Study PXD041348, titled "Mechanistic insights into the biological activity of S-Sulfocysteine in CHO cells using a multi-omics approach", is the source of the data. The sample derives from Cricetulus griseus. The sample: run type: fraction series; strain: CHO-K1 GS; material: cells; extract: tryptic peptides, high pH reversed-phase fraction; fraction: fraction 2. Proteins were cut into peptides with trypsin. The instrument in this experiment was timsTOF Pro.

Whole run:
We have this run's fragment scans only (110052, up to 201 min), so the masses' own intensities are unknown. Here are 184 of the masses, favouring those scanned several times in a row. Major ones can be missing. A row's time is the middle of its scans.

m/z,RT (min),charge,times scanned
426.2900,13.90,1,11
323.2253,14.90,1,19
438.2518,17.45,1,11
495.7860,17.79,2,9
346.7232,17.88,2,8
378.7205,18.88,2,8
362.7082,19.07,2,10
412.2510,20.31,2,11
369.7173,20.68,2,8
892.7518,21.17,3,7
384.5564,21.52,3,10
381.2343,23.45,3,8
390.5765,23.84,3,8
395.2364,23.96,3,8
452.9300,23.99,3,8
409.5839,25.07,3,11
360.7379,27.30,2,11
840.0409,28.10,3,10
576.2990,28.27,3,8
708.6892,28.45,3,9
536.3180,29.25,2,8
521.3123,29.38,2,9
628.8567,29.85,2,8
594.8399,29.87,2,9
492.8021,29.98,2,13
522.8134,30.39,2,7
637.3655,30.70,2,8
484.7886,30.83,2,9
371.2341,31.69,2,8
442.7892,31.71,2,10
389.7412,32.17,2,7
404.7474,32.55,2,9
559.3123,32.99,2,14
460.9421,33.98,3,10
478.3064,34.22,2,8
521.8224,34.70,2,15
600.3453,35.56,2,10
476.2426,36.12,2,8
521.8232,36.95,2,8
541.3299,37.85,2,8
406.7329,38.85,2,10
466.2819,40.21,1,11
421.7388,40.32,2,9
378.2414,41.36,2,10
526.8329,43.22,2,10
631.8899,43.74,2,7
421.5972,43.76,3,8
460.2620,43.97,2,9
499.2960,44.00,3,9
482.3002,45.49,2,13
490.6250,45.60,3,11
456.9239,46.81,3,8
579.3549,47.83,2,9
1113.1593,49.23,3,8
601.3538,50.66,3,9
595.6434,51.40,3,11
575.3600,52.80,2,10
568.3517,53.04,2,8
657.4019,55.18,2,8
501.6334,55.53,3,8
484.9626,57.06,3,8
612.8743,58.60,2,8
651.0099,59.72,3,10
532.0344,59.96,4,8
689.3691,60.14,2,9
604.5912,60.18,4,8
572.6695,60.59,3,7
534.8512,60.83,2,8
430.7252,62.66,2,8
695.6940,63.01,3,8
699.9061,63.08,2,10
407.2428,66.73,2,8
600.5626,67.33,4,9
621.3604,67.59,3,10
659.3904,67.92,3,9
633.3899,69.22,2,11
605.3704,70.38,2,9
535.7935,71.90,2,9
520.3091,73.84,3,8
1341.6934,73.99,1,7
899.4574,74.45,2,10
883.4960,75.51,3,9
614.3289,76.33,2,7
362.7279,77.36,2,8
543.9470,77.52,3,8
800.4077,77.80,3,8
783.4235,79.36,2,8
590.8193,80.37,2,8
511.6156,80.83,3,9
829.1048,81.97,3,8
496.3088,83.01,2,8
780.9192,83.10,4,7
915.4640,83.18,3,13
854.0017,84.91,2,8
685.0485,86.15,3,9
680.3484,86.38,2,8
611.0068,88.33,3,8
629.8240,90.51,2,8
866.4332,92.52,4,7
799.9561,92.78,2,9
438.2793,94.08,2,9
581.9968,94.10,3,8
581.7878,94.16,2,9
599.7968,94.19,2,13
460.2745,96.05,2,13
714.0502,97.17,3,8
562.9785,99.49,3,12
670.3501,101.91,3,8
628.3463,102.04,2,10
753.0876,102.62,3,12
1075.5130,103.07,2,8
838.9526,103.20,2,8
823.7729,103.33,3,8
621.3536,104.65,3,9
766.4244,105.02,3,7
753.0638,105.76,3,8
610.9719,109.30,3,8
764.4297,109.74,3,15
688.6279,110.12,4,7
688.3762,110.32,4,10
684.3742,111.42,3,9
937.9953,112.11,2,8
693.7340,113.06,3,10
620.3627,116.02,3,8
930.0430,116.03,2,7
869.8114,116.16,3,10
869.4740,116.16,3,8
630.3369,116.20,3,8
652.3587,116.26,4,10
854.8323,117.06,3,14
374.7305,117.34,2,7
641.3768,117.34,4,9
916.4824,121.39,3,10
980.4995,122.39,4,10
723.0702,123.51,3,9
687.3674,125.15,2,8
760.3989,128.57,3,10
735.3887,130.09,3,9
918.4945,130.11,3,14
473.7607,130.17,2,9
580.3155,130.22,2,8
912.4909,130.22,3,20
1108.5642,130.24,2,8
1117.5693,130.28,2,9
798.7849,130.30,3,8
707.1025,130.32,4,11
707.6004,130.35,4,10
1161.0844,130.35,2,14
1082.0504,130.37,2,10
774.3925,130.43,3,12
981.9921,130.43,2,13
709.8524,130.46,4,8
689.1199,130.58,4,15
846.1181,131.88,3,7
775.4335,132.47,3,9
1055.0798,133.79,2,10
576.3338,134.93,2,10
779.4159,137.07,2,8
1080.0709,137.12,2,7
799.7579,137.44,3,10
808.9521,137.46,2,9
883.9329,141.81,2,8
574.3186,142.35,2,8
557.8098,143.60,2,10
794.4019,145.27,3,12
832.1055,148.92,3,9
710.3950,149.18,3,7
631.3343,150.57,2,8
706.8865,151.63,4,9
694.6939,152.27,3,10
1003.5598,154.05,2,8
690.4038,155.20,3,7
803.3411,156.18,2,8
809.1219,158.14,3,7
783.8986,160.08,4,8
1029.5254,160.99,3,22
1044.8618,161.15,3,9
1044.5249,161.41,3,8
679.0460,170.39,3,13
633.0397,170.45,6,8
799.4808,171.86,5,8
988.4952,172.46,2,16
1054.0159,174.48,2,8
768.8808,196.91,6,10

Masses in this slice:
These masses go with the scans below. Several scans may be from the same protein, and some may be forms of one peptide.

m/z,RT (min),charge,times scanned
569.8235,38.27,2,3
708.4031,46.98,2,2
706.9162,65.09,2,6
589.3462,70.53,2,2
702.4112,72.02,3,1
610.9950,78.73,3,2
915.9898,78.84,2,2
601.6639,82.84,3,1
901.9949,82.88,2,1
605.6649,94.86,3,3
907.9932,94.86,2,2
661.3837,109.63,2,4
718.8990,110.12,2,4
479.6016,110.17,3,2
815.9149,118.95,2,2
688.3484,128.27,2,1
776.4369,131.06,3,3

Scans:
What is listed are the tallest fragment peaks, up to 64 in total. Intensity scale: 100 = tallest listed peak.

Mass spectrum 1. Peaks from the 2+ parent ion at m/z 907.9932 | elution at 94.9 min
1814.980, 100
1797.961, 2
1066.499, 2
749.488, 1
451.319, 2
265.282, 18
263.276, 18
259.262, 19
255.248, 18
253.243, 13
Top hit: (tmtpro)-GEESLMDAQVK(tmtpro), about even, 60%; alternatively none of these, about even, 40%
Source protein: T-complex protein 1 subunit theta (Cct8, A0A8C2QC84), if the peptide is right
Annotated peaks: 1814.980 [prec]; 451.319 [y1]; 1066.499 [b7]; 749.488 [y4]

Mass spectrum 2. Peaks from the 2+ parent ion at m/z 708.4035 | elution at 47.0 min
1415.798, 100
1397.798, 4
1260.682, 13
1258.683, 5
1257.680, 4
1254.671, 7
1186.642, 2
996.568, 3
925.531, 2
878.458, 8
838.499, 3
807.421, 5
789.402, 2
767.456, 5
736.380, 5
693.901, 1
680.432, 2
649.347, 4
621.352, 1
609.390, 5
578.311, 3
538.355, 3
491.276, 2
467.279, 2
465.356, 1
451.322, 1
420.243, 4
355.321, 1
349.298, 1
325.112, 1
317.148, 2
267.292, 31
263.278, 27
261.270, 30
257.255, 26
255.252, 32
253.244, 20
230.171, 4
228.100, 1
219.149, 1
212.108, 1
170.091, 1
Top hit: (tmtpro)-DASASAASK(tmtpro), highly likely, 90%
Source protein: Matrin-3 (Matr3, A0A8C2MN99)
Annotated peaks: 1415.798 [prec]; 878.458 [b7]; 767.456 [y5]; 736.380 [b5]; 609.390 [y3]; 807.421 [b6]; 649.347 [b4]; 420.243 [b1]; 996.568 [y8]; 838.499 [y6]; 578.311 [b3]; 538.355 [y2]; 789.402 [b6-H2O]; 925.531 [y7]; 680.432 [y4]; 491.276 [b2]; 621.352 [a4]; 451.322 [y1]

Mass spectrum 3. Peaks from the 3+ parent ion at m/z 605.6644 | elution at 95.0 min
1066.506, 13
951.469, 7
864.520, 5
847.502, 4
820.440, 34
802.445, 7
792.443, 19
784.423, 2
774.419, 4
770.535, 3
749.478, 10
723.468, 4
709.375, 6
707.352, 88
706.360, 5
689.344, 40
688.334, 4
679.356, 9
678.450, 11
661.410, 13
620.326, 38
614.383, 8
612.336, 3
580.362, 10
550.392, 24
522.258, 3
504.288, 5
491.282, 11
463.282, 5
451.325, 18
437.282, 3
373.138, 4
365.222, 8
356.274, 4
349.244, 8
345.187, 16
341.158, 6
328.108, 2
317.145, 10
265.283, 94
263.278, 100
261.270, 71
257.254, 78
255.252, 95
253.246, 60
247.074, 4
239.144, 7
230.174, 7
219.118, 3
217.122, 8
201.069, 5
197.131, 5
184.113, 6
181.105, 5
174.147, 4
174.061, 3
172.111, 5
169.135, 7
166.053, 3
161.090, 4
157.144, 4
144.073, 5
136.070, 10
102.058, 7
Top hit: (tmtpro)-GEESLMDAQVK(tmtpro), almost certain, 99%
Source protein: T-complex protein 1 subunit theta (Cct8, A0A8C2QC84)
Annotated peaks: 707.352 [b4]; 689.344 [b4-H2O]; 620.326 [b3]; 820.440 [b5]; 550.392 [y2]; 792.443 [a5]; 451.325 [y1]; 661.410 [y3-NH3]; 1066.506 [b7]; 491.282 [b2]; 678.450 [y3]; 749.478 [y4]; 951.469 [b6]; 864.520 [y5]; 463.282 [a2]

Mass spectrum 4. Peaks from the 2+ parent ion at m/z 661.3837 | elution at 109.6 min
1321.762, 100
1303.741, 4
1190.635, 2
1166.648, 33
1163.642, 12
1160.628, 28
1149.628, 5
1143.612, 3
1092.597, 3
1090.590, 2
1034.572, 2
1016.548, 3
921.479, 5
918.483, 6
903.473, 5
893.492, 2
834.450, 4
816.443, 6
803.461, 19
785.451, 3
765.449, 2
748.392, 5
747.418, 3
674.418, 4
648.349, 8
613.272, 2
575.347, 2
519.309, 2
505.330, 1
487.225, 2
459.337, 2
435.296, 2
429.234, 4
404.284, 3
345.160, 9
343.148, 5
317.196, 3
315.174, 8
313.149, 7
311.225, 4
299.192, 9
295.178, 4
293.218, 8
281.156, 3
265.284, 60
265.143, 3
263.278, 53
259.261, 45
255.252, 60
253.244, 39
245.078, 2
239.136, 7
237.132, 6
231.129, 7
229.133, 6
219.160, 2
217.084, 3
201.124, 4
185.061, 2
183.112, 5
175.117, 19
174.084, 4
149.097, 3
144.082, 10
Top hit: (tmtpro)-VDEVSSLIR, highly likely, 90%
Source protein: T-complex protein 1 subunit theta (Cct8, A0A8C2QC84)
Annotated peaks: 1321.762 [prec]; 175.117 [y1]; 803.461 [y7]; 648.349 [b3]; 918.483 [y8]; 816.443 [b5-H2O]; 903.473 [b6-H2O]; 921.479 [b6]; 674.418 [y6]; 834.450 [b5]; 747.418 [b4]; 785.451 [y7-H2O]; 1016.548 [b7-H2O]; 404.284 [b1]; 575.347 [y5]; 1034.572 [b7]; 519.309 [b2]; 893.492 [a6]

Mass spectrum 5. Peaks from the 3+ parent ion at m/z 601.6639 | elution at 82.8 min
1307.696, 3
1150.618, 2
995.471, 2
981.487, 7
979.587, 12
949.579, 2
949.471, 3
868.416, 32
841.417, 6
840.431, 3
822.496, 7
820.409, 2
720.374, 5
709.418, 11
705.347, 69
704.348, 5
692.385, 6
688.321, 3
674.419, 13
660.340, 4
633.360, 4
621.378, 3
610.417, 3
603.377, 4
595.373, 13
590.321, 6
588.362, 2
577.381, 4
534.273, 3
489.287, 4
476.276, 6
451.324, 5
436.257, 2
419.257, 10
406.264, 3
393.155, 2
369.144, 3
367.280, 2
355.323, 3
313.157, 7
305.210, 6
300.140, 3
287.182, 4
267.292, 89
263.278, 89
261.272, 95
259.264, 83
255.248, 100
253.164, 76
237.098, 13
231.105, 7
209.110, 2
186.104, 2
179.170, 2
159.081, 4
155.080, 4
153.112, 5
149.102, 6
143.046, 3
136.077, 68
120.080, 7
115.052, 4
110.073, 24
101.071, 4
Top hit: (tmtpro)-NGNDYIINGSK(tmtpro), almost certain, 99%
Source protein: Short/branched chain specific acyl-CoA dehydrogenase, mitochondrial (Acadsb, A0A061IBC7)
Annotated peaks: 705.347 [b4]; 136.077 [immonium Y]; 868.416 [b5]; 595.373 [y3]; 709.418 [y4]; 419.257 [b1]; 822.496 [y5]; 981.487 [b6]; 476.276 [b2]; 692.385 [y4-NH3]; 590.321 [b3]; 451.324 [y1]; 688.321 [b4-NH3]

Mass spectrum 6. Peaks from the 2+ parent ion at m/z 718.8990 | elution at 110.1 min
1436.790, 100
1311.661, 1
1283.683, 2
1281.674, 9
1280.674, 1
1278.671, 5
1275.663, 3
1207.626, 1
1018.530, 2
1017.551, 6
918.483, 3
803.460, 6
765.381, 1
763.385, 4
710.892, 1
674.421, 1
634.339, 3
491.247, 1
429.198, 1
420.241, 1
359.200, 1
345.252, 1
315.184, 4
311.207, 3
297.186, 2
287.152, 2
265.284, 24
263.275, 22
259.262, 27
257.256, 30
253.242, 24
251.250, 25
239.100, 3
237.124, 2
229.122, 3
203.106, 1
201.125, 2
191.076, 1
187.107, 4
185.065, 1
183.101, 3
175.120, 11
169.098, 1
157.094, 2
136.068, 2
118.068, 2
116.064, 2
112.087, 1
Against scan 4, the neutral mass is about 115.03 Da heavier. The peaks in common include that scan's y1, y6, y7 and y8. Shifted by that mass: scan 4's b2 to 634.339 (b3 here), b3 to 763.385 (b4 here).
Top hit: (tmtpro)-DVDEVSSLIR, highly likely, 90%
Source protein: T-complex protein 1 subunit theta (Cct8, A0A8C2QC84)
Annotated peaks: 1436.790 [prec]; 175.120 [y1]; 1017.551 [y9]; 803.460 [y7]; 763.385 [b4]; 634.339 [b3]; 918.483 [y8]; 112.087 [immonium R-NH3]; 674.421 [y6]; 420.241 [b1]

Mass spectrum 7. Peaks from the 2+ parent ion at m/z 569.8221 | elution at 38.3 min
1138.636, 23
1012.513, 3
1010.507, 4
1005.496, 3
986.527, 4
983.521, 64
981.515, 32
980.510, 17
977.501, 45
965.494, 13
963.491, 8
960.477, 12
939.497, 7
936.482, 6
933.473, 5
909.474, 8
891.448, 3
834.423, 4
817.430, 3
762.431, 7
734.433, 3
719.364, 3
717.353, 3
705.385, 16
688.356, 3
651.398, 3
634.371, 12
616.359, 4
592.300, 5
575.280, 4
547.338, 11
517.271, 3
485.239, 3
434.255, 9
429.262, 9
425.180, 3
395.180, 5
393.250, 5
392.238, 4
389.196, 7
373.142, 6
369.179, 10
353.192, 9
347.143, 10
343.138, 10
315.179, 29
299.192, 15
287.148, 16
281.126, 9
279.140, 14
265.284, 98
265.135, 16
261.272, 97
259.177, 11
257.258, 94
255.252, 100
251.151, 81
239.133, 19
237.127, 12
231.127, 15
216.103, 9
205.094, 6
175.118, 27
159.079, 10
Top hit: (tmtpro)-ELSQTTR, highly likely, 90%
Source protein: T-complex protein 1 subunit theta (Cct8, A0A8C2QC84)
Annotated peaks: 175.118 [y1]; 1138.636 [prec]; 705.385 [y6]; 634.371 [b3]; 547.338 [b2]; 353.192 [y6++]; 434.255 [b1]; 762.431 [b4]; 592.300 [y5]; 575.280 [y5-NH3]; 616.359 [b3-H2O]; 734.433 [a4]; 688.356 [y6-NH3]

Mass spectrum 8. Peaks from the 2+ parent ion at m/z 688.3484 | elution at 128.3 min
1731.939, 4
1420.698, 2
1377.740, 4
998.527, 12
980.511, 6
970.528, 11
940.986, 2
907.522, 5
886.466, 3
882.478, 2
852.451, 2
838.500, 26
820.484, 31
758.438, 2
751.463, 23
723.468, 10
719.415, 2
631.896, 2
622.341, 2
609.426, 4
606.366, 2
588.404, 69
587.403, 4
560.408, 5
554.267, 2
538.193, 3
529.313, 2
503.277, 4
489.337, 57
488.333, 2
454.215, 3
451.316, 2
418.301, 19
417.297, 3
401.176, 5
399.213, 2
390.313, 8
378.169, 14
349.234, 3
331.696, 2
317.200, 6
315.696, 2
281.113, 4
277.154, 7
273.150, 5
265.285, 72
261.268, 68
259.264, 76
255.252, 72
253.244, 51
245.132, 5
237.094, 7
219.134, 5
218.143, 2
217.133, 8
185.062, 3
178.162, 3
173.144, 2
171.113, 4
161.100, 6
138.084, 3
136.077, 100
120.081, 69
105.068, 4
Top hit: (tmtpro)-IAVYSC(cam)PFD, almost certain, 99%
Source protein: T-complex protein 1 subunit theta (Cct8, A0A8C2QC84)
Annotated peaks: 136.077 [immonium Y]; 120.081 [immonium F]; 588.404 [b3]; 489.337 [b2]; 820.484 [b5-H2O]; 838.500 [b5]; 751.463 [b4]; 418.301 [b1]; 378.169 [y3]; 998.527 [b6]; 723.468 [a4]; 980.511 [b6-H2O]; 560.408 [a3]; 281.113 [y2]; 171.113 [internal AV]; 538.193 [y4]

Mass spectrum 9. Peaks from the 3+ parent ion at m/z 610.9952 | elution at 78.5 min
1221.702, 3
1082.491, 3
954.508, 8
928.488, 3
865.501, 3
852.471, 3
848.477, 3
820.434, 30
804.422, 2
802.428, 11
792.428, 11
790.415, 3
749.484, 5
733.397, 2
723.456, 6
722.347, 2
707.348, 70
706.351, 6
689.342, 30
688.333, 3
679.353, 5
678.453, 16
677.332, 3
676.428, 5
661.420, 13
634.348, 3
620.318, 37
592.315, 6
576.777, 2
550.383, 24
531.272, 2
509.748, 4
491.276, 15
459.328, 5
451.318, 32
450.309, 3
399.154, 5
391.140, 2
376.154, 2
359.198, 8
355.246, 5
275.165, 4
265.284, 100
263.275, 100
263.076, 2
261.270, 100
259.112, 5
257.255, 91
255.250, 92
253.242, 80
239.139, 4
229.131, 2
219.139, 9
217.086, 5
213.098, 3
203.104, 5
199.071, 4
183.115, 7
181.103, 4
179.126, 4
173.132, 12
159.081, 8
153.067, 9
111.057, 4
Compared with scan 3, this peptide measures about 15.99 Da heavier. The peaks in common include that scan's b2, b3, b4, b5, y1, y2, y3 and y4. Moved by the same mass: that scan's b7 to 1082.491.
Top hit: (tmtpro)-GEESLM(ox)DAQVK(tmtpro), almost certain, 99%
Source protein: T-complex protein 1 subunit theta (Cct8, A0A8C2QC84)
Annotated peaks: 707.348 [b4]; 620.318 [b3]; 451.318 [y1]; 689.342 [b4-H2O]; 820.434 [b5]; 550.383 [y2]; 678.453 [y3]; 491.276 [b2]; 661.420 [y3-NH3]; 802.428 [b5-H2O]; 592.315 [a3]; 679.353 [a4]; 749.484 [y4]; 1082.491 [b7]; 376.154 [internal LM(ox)D]

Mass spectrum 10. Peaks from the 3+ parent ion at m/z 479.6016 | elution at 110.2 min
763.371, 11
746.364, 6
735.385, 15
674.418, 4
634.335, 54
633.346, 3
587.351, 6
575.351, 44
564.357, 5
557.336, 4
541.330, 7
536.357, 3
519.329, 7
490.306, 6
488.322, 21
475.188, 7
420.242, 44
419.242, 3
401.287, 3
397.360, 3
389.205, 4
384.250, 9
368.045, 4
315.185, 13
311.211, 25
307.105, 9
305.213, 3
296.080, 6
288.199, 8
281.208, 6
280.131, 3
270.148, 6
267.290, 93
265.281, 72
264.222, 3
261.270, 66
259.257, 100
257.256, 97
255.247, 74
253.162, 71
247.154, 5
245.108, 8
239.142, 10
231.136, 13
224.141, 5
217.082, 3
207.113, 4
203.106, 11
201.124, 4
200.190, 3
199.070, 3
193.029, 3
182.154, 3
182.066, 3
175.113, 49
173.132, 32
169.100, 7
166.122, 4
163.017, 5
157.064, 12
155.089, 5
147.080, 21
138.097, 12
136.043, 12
Same neutral mass as scan 6, at another charge and at about the same time. Recurring here: that scan's b1, b3, b4 and y6.
Top hit: (tmtpro)-DVDEVSSLIR, almost certain, 99%
Source protein: T-complex protein 1 subunit theta (Cct8, A0A8C2QC84)
Annotated peaks: 634.335 [b3]; 575.351 [y5]; 420.242 [b1]; 488.322 [y4]; 735.385 [a4]; 763.371 [b4]; 288.199 [y2]; 674.418 [y6]; 557.336 [y5-H2O]; 305.213 [tag ion]; 401.287 [y3]

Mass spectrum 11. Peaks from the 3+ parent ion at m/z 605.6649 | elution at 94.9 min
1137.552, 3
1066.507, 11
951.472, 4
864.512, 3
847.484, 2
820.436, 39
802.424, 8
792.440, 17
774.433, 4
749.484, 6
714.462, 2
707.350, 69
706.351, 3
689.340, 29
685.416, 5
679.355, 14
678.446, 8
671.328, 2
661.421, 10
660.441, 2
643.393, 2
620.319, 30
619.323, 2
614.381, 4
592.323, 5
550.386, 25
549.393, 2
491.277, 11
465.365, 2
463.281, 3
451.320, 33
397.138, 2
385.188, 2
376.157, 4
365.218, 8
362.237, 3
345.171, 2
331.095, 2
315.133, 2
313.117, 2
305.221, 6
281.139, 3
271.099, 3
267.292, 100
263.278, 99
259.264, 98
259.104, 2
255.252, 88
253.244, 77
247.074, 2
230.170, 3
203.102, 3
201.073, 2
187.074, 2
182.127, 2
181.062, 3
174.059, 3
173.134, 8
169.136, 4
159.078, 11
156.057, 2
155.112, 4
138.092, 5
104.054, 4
Same precursor as scan 3 and at about the same time. Shared peaks include scan 3's b5, b6, b7, y1, y2, y3, y4 and y5.
Top hit: (tmtpro)-GEESLMDAQVK(tmtpro), almost certain, 99%
Source protein: T-complex protein 1 subunit theta (Cct8, A0A8C2QC84)
Annotated peaks: 707.350 [b4]; 820.436 [b5]; 451.320 [y1]; 620.319 [b3]; 689.340 [b4-H2O]; 550.386 [y2]; 792.440 [a5]; 679.355 [a4]; 491.277 [b2]; 1066.507 [b7]; 661.421 [y3-NH3]; 678.446 [y3]; 802.424 [b5-H2O]; 749.484 [y4]; 592.323 [a3]; 104.054 [immonium M]; 951.472 [b6]; 463.281 [a2]; 362.237 [b1]; 864.512 [y5]; 1137.552 [b8]; 847.484 [y5-NH3]

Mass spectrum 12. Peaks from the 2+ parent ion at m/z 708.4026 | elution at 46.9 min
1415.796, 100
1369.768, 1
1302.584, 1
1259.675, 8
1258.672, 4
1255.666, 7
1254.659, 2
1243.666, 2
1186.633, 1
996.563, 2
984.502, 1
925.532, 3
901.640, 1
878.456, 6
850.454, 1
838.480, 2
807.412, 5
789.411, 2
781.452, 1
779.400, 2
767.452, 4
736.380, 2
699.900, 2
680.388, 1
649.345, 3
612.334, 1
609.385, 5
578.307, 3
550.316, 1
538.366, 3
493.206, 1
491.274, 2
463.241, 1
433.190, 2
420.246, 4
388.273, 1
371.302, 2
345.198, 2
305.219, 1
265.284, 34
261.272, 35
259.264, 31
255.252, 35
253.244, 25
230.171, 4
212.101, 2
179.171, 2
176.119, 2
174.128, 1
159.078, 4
The same precursor as scan 2 and at about the same time. The peaks in common include that scan's b5, b6, b7, y3, y5, y6, y7 and y8.
Top hit: (tmtpro)-DASASAASK(tmtpro), highly likely, 90%
Source protein: Matrin-3 (Matr3, A0A8C2MN99)
Annotated peaks: 1415.796 [prec]; 878.456 [b7]; 807.412 [b6]; 609.385 [y3]; 767.452 [y5]; 420.246 [b1]; 578.307 [b3]; 925.532 [y7]; 649.345 [b4]; 736.380 [b5]; 996.563 [y8]; 838.480 [y6]; 491.274 [b2]; 789.411 [b6-H2O]; 699.900 [prec-NH3++]; 850.454 [a7]; 550.316 [a3]

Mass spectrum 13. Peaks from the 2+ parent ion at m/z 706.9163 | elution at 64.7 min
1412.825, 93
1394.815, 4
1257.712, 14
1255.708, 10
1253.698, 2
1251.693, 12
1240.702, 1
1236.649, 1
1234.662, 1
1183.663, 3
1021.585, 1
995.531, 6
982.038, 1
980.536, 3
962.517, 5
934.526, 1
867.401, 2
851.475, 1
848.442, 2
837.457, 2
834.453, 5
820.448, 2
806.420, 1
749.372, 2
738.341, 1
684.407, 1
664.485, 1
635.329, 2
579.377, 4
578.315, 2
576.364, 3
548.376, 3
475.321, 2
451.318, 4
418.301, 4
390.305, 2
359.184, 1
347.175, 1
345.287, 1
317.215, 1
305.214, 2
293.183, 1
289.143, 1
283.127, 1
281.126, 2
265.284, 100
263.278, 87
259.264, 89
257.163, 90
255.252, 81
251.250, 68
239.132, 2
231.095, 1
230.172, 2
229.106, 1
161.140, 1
Top hit: (tmtpro)-LGTEEQK(tmtpro), highly likely, 90%
Source protein: Short/branched chain specific acyl-CoA dehydrogenase, mitochondrial (Acadsb, A0A061IBC7)
Annotated peaks: 1412.825 [prec]; 995.531 [y6]; 962.517 [b6]; 834.453 [b5]; 451.318 [y1]; 418.301 [b1]; 579.377 [y2]; 548.376 [a3]; 576.364 [b3]; 837.457 [y4]; 390.305 [a1]; 305.214 [tag ion]; 820.448 [y4-NH3]; 475.321 [b2]

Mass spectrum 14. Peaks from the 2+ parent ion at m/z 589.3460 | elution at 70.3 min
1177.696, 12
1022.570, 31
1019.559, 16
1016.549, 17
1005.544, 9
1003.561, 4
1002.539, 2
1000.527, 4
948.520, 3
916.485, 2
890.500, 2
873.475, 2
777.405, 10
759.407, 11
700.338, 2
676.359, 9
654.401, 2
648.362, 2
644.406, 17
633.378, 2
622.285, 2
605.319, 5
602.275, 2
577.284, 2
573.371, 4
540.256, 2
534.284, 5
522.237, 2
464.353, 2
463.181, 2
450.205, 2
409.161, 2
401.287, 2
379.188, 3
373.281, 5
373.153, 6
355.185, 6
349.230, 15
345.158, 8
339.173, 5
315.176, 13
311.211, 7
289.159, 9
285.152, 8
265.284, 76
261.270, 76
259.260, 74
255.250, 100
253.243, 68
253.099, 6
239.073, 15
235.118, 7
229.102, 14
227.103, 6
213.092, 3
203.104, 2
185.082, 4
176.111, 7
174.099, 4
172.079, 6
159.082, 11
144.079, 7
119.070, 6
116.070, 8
Top hit: (tmtpro)-NDAATILR, more likely than not, 70%; alternatively none of these, less likely, 30%
Source protein: T-complex protein 1 subunit theta (Cct8, A0A8C2QC84), if the peptide is right
Annotated peaks: 644.406 [y6]; 777.405 [b5]; 676.359 [b4]; 605.319 [b3]; 534.284 [b2]; 1003.561 [b7]; 573.371 [y5]; 401.287 [y3]; 890.500 [b6]; 873.475 [b6-NH3]; 648.362 [a4]

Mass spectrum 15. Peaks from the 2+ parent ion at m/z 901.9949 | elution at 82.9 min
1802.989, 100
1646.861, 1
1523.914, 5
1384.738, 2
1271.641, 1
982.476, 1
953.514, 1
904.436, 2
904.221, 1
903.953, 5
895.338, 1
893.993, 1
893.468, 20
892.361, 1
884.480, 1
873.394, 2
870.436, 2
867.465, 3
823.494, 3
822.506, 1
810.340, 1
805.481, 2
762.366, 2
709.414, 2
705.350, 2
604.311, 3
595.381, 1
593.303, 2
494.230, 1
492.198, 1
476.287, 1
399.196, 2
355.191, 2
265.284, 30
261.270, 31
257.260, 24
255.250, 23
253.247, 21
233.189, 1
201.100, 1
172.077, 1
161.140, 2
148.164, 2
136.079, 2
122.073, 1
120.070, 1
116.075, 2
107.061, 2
Same neutral mass as scan 5, at another charge and at about the same time. The peaks in common include scan 5's b2, b4, y3, y4 and y5.
Top hit: (tmtpro)-NGNDYIINGSK(tmtpro), highly likely, 90%
Source protein: Short/branched chain specific acyl-CoA dehydrogenase, mitochondrial (Acadsb, A0A061IBC7)
Annotated peaks: 1802.989 [prec]; 893.468 [prec-NH3++]; 705.350 [b4]; 805.481 [y5-NH3]; 709.414 [y4]; 1384.738 [y10]; 476.287 [b2]; 822.506 [y5]; 595.381 [y3]

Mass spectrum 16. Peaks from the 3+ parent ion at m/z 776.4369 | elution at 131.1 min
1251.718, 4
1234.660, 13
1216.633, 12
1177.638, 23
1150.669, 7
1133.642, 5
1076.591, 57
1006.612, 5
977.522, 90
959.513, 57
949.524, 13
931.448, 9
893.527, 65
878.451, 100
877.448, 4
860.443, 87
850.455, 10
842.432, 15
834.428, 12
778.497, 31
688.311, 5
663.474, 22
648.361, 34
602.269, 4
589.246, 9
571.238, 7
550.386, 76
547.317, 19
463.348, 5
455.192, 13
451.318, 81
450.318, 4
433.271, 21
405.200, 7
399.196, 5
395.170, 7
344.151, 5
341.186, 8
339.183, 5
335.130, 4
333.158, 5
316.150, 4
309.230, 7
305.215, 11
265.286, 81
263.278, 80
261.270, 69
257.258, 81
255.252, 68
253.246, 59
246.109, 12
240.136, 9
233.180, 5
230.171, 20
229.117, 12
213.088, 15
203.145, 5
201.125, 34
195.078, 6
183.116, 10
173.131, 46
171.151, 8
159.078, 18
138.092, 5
Top hit: (tmtpro)-QNTETVVTGSLDDLVK(tmtpro), almost certain, 99%
Source protein: Superkiller complex protein 8 (H671_4g11830, A0A061I8X0)
Annotated peaks: 878.451 [b5]; 977.522 [b6]; 860.443 [b5-H2O]; 451.318 [y1]; 550.386 [y2]; 893.527 [y5]; 959.513 [b6-H2O]; 1076.591 [b7]; 648.361 [b3]; 201.125 [internal TV]; 778.497 [y4]; 1177.638 [b8]; 663.474 [y3]; 433.271 [b1]; 547.317 [b2]; 159.078 [internal TG]; 949.524 [a6]; 1234.660 [b9]; 229.117 [internal LD]; 1216.633 [b9-H2O]; 246.109 [internal TGS]; 305.215 [tag ion]; 850.455 [a5]; 1150.669 [y8]; 1006.612 [y6]; 1133.642 [y8-NH3]; 316.150 [internal SLD]; 1251.718 [y9]

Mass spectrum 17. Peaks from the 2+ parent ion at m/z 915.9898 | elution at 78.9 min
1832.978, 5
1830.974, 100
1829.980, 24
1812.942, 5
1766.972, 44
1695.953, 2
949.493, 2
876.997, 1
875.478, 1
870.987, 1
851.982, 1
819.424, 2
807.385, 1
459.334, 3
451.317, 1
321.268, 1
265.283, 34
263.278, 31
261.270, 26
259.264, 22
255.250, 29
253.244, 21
Top hit: (tmtpro)-GEESLM(ox)DAQVK(tmtpro), about even, 60%; alternatively none of these, about even, 40%
Source protein: T-complex protein 1 subunit theta (Cct8, A0A8C2QC84), if the peptide is right
Annotated peaks: 1830.974 [prec]; 451.317 [y1]

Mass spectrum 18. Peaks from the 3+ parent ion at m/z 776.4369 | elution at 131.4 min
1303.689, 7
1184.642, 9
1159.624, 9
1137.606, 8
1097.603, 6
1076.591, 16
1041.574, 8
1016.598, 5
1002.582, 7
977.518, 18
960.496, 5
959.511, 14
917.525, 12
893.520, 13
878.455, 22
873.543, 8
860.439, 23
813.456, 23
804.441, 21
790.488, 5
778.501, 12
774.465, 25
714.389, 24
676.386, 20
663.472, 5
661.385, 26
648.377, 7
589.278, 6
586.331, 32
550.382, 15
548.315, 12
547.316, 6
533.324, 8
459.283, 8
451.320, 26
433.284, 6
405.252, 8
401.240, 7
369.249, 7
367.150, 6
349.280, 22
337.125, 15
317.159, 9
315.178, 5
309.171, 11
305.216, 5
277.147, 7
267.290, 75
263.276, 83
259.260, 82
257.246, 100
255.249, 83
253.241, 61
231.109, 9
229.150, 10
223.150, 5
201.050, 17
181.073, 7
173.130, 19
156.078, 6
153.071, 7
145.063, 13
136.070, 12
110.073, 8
The same precursor as scan 16 and at about the same time. Shared peaks include that scan's b2, b5, b6, b7, y1, y3, y4 and y5.
Top hit: (tmtpro)-QNTETVVTGSLDDLVK(tmtpro), almost certain, 99%
Source protein: Superkiller complex protein 8 (H671_4g11830, A0A061I8X0)
Annotated peaks: 451.320 [y1]; 860.439 [b5-H2O]; 878.455 [b5]; 977.518 [b6]; 1076.591 [b7]; 959.511 [b6-H2O]; 893.520 [y5]; 778.501 [y4]; 1159.624 [b8-H2O]; 1303.689 [b10-H2O]; 547.316 [b2]; 960.496 [b6-NH3]; 663.472 [y3]; 305.216 [tag ion]

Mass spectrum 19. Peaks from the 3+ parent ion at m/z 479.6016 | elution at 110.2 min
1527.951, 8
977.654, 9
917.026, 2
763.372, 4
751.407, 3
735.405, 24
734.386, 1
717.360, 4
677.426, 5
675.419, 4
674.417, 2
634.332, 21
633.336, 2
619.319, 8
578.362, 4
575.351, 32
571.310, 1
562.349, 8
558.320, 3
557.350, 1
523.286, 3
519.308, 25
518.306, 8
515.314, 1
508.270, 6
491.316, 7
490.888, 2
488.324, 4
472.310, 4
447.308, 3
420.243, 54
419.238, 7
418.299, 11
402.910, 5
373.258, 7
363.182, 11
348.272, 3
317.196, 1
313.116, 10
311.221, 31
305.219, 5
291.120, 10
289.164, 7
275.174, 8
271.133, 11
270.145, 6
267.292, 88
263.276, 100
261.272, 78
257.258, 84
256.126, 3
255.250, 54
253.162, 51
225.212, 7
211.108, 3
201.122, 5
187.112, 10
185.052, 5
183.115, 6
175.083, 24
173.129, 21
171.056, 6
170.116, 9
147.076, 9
The same precursor as scan 10 and at about the same time. Recurring here: scan 10's b1, b3, b4, y4, y5 and y6.
Top hit: (tmtpro)-DVDEVSSLIR, almost certain, 99%
Source protein: T-complex protein 1 subunit theta (Cct8, A0A8C2QC84)
Annotated peaks: 420.243 [b1]; 575.351 [y5]; 519.308 [b2]; 634.332 [b3]; 491.316 [a2]; 488.324 [y4]; 763.372 [b4]; 558.320 [y5-NH3]; 674.417 [y6]; 557.350 [y5-H2O]

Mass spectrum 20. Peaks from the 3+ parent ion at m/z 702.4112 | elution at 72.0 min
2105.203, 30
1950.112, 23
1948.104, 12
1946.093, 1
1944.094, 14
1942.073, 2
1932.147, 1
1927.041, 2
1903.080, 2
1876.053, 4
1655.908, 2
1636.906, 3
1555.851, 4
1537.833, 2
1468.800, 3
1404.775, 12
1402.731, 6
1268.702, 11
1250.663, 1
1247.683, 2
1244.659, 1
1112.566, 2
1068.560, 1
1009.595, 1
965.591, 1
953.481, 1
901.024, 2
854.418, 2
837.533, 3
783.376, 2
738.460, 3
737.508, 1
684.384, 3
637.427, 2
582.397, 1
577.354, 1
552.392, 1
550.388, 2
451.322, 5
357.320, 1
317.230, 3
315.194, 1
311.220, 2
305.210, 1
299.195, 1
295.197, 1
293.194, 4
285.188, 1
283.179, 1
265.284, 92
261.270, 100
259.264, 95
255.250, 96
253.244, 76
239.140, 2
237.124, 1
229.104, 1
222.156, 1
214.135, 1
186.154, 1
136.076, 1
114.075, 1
Top hit: (tmtpro)-K(tmtpro)ETEGDVTSVK(tmtpro), highly likely, 90%
Source protein: T-complex protein 1 subunit theta (Cct8, A0A8C2QC84)
Annotated peaks: 1268.702 [b6]; 451.322 [y1]; 1555.851 [b9]; 738.460 [y4]; 1468.800 [b8]; 1636.906 [b10-H2O]; 837.533 [y5]; 684.384 [b7++]; 637.427 [y3]; 550.388 [y2]; 1537.833 [b9-H2O]; 737.508 [b1]; 1250.663 [b6-H2O]; 1009.595 [y7]

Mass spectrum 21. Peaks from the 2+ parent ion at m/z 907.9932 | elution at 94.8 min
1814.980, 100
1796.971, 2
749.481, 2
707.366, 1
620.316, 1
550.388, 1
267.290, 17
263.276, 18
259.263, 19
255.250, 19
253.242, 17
The same neutral mass as scan 3, in a different charge state and at about the same time. Recurring here: scan 3's b3, b4, y2 and y4.
Top hit: (tmtpro)-GEESLMDAQVK(tmtpro), highly likely, 90%
Source protein: T-complex protein 1 subunit theta (Cct8, A0A8C2QC84)
Annotated peaks: 1814.980 [prec]; 749.481 [y4]; 550.388 [y2]; 620.316 [b3]; 707.366 [b4]

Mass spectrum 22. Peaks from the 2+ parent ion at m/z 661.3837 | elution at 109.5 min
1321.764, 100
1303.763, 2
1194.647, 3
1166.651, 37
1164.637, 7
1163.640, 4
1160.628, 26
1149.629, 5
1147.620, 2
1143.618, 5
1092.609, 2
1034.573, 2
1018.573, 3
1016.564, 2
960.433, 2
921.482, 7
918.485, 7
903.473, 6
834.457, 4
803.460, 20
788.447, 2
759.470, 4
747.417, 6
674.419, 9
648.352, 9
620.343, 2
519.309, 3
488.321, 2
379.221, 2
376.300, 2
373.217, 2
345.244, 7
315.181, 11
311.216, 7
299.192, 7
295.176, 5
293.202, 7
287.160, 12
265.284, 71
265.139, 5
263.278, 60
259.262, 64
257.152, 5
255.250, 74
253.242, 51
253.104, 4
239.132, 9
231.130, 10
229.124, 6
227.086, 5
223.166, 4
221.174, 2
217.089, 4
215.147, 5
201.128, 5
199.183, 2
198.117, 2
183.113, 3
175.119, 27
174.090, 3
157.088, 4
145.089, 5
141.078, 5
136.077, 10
Same precursor as scan 4 and at about the same time. Recurring here: scan 4's b4, b5, b6, b7, y1, y6, y7 and y8.
Top hit: (tmtpro)-VDEVSSLIR, highly likely, 90%
Source protein: T-complex protein 1 subunit theta (Cct8, A0A8C2QC84)
Annotated peaks: 1321.764 [prec]; 175.119 [y1]; 803.460 [y7]; 674.419 [y6]; 648.352 [b3]; 921.482 [b6]; 918.485 [y8]; 747.417 [b4]; 903.473 [b6-H2O]; 834.457 [b5]; 519.309 [b2]; 1034.573 [b7]; 1016.564 [b7-H2O]; 488.321 [y4]

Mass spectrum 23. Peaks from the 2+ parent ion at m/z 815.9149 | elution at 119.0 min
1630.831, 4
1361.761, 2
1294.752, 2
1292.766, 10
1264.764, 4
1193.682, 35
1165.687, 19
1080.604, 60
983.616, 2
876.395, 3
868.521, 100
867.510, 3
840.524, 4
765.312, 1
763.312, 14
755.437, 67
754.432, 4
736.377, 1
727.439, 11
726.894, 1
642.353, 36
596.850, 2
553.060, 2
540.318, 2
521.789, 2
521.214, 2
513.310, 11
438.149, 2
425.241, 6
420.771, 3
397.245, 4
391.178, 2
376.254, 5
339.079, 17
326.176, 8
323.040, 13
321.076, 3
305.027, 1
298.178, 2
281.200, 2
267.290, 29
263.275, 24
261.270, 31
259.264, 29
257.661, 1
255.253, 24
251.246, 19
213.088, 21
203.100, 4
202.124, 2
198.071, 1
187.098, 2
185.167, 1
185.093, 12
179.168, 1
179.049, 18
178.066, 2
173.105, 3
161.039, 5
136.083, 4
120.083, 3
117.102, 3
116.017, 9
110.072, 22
Top hit: (tmtpro)-AHEILPDLVC(cam)C(cam), almost certain, 99%
Source protein: T-complex protein 1 subunit theta (Cct8, A0A8C2QC84)
Annotated peaks: 868.521 [b5]; 755.437 [b4]; 1080.604 [b7]; 642.353 [b3]; 1193.682 [b8]; 110.072 [immonium H]; 213.088 [internal PD]; 1165.687 [a8]; 179.049 [y1]; 339.079 [y2]; 763.312 [y6]; 185.093 [internal PD-CO]; 727.439 [a4]; 513.310 [b2]; 1292.766 [b9]; 425.241 [internal PDLV]; 161.039 [y1-H2O]; 376.254 [b1]; 1264.764 [a9]; 840.524 [a5]; 1630.831 [prec]; 876.395 [y7]; 438.149 [y3]; 726.894 [b10++]

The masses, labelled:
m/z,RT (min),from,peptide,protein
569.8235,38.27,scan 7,(tmtpro)-ELSQTTR,Cct8
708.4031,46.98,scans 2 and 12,(tmtpro)-DASASAASK(tmtpro),Matr3
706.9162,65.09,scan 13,(tmtpro)-LGTEEQK(tmtpro),Acadsb
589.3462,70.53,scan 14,(tmtpro)-NDAATILR (uncertain),"Cct8, if the peptide is right"
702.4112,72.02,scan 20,(tmtpro)-K(tmtpro)ETEGDVTSVK(tmtpro),Cct8
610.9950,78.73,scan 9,(tmtpro)-GEESLM(ox)DAQVK(tmtpro),Cct8
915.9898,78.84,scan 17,(tmtpro)-GEESLM(ox)DAQVK(tmtpro) (uncertain),"Cct8, if the peptide is right"
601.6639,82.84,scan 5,(tmtpro)-NGNDYIINGSK(tmtpro),Acadsb
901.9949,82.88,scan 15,(tmtpro)-NGNDYIINGSK(tmtpro),Acadsb
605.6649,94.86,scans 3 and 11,(tmtpro)-GEESLMDAQVK(tmtpro),Cct8
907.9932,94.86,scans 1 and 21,(tmtpro)-GEESLMDAQVK(tmtpro),Cct8
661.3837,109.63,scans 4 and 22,(tmtpro)-VDEVSSLIR,Cct8
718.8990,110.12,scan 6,(tmtpro)-DVDEVSSLIR,Cct8
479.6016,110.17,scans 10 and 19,(tmtpro)-DVDEVSSLIR,Cct8
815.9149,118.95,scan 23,(tmtpro)-AHEILPDLVC(cam)C(cam),Cct8
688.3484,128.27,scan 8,(tmtpro)-IAVYSC(cam)PFD,Cct8
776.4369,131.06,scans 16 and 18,(tmtpro)-QNTETVVTGSLDDLVK(tmtpro),Superkiller complex protein 8 (A0A061I8X0)

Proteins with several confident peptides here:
- Scans 3, 4, 6, 7, 8, 9, 10, 11, 19, 20, 21, 22 and 23: 7 peptides of T-complex protein 1 subunit theta (Cct8, A0A8C2QC84). These scans cover residues 38-44, 139-149, 156-165, 225-235, 239-247 and 271-281 of its 548 residues. Scans 1, 14 and 17 may belong here too.
- Scans 5, 13 and 15: 2 peptides of Short/branched chain specific acyl-CoA dehydrogenase, mitochondrial (Acadsb, A0A061IBC7). These scans cover residues 153-159 and 195-205 of its 432 residues.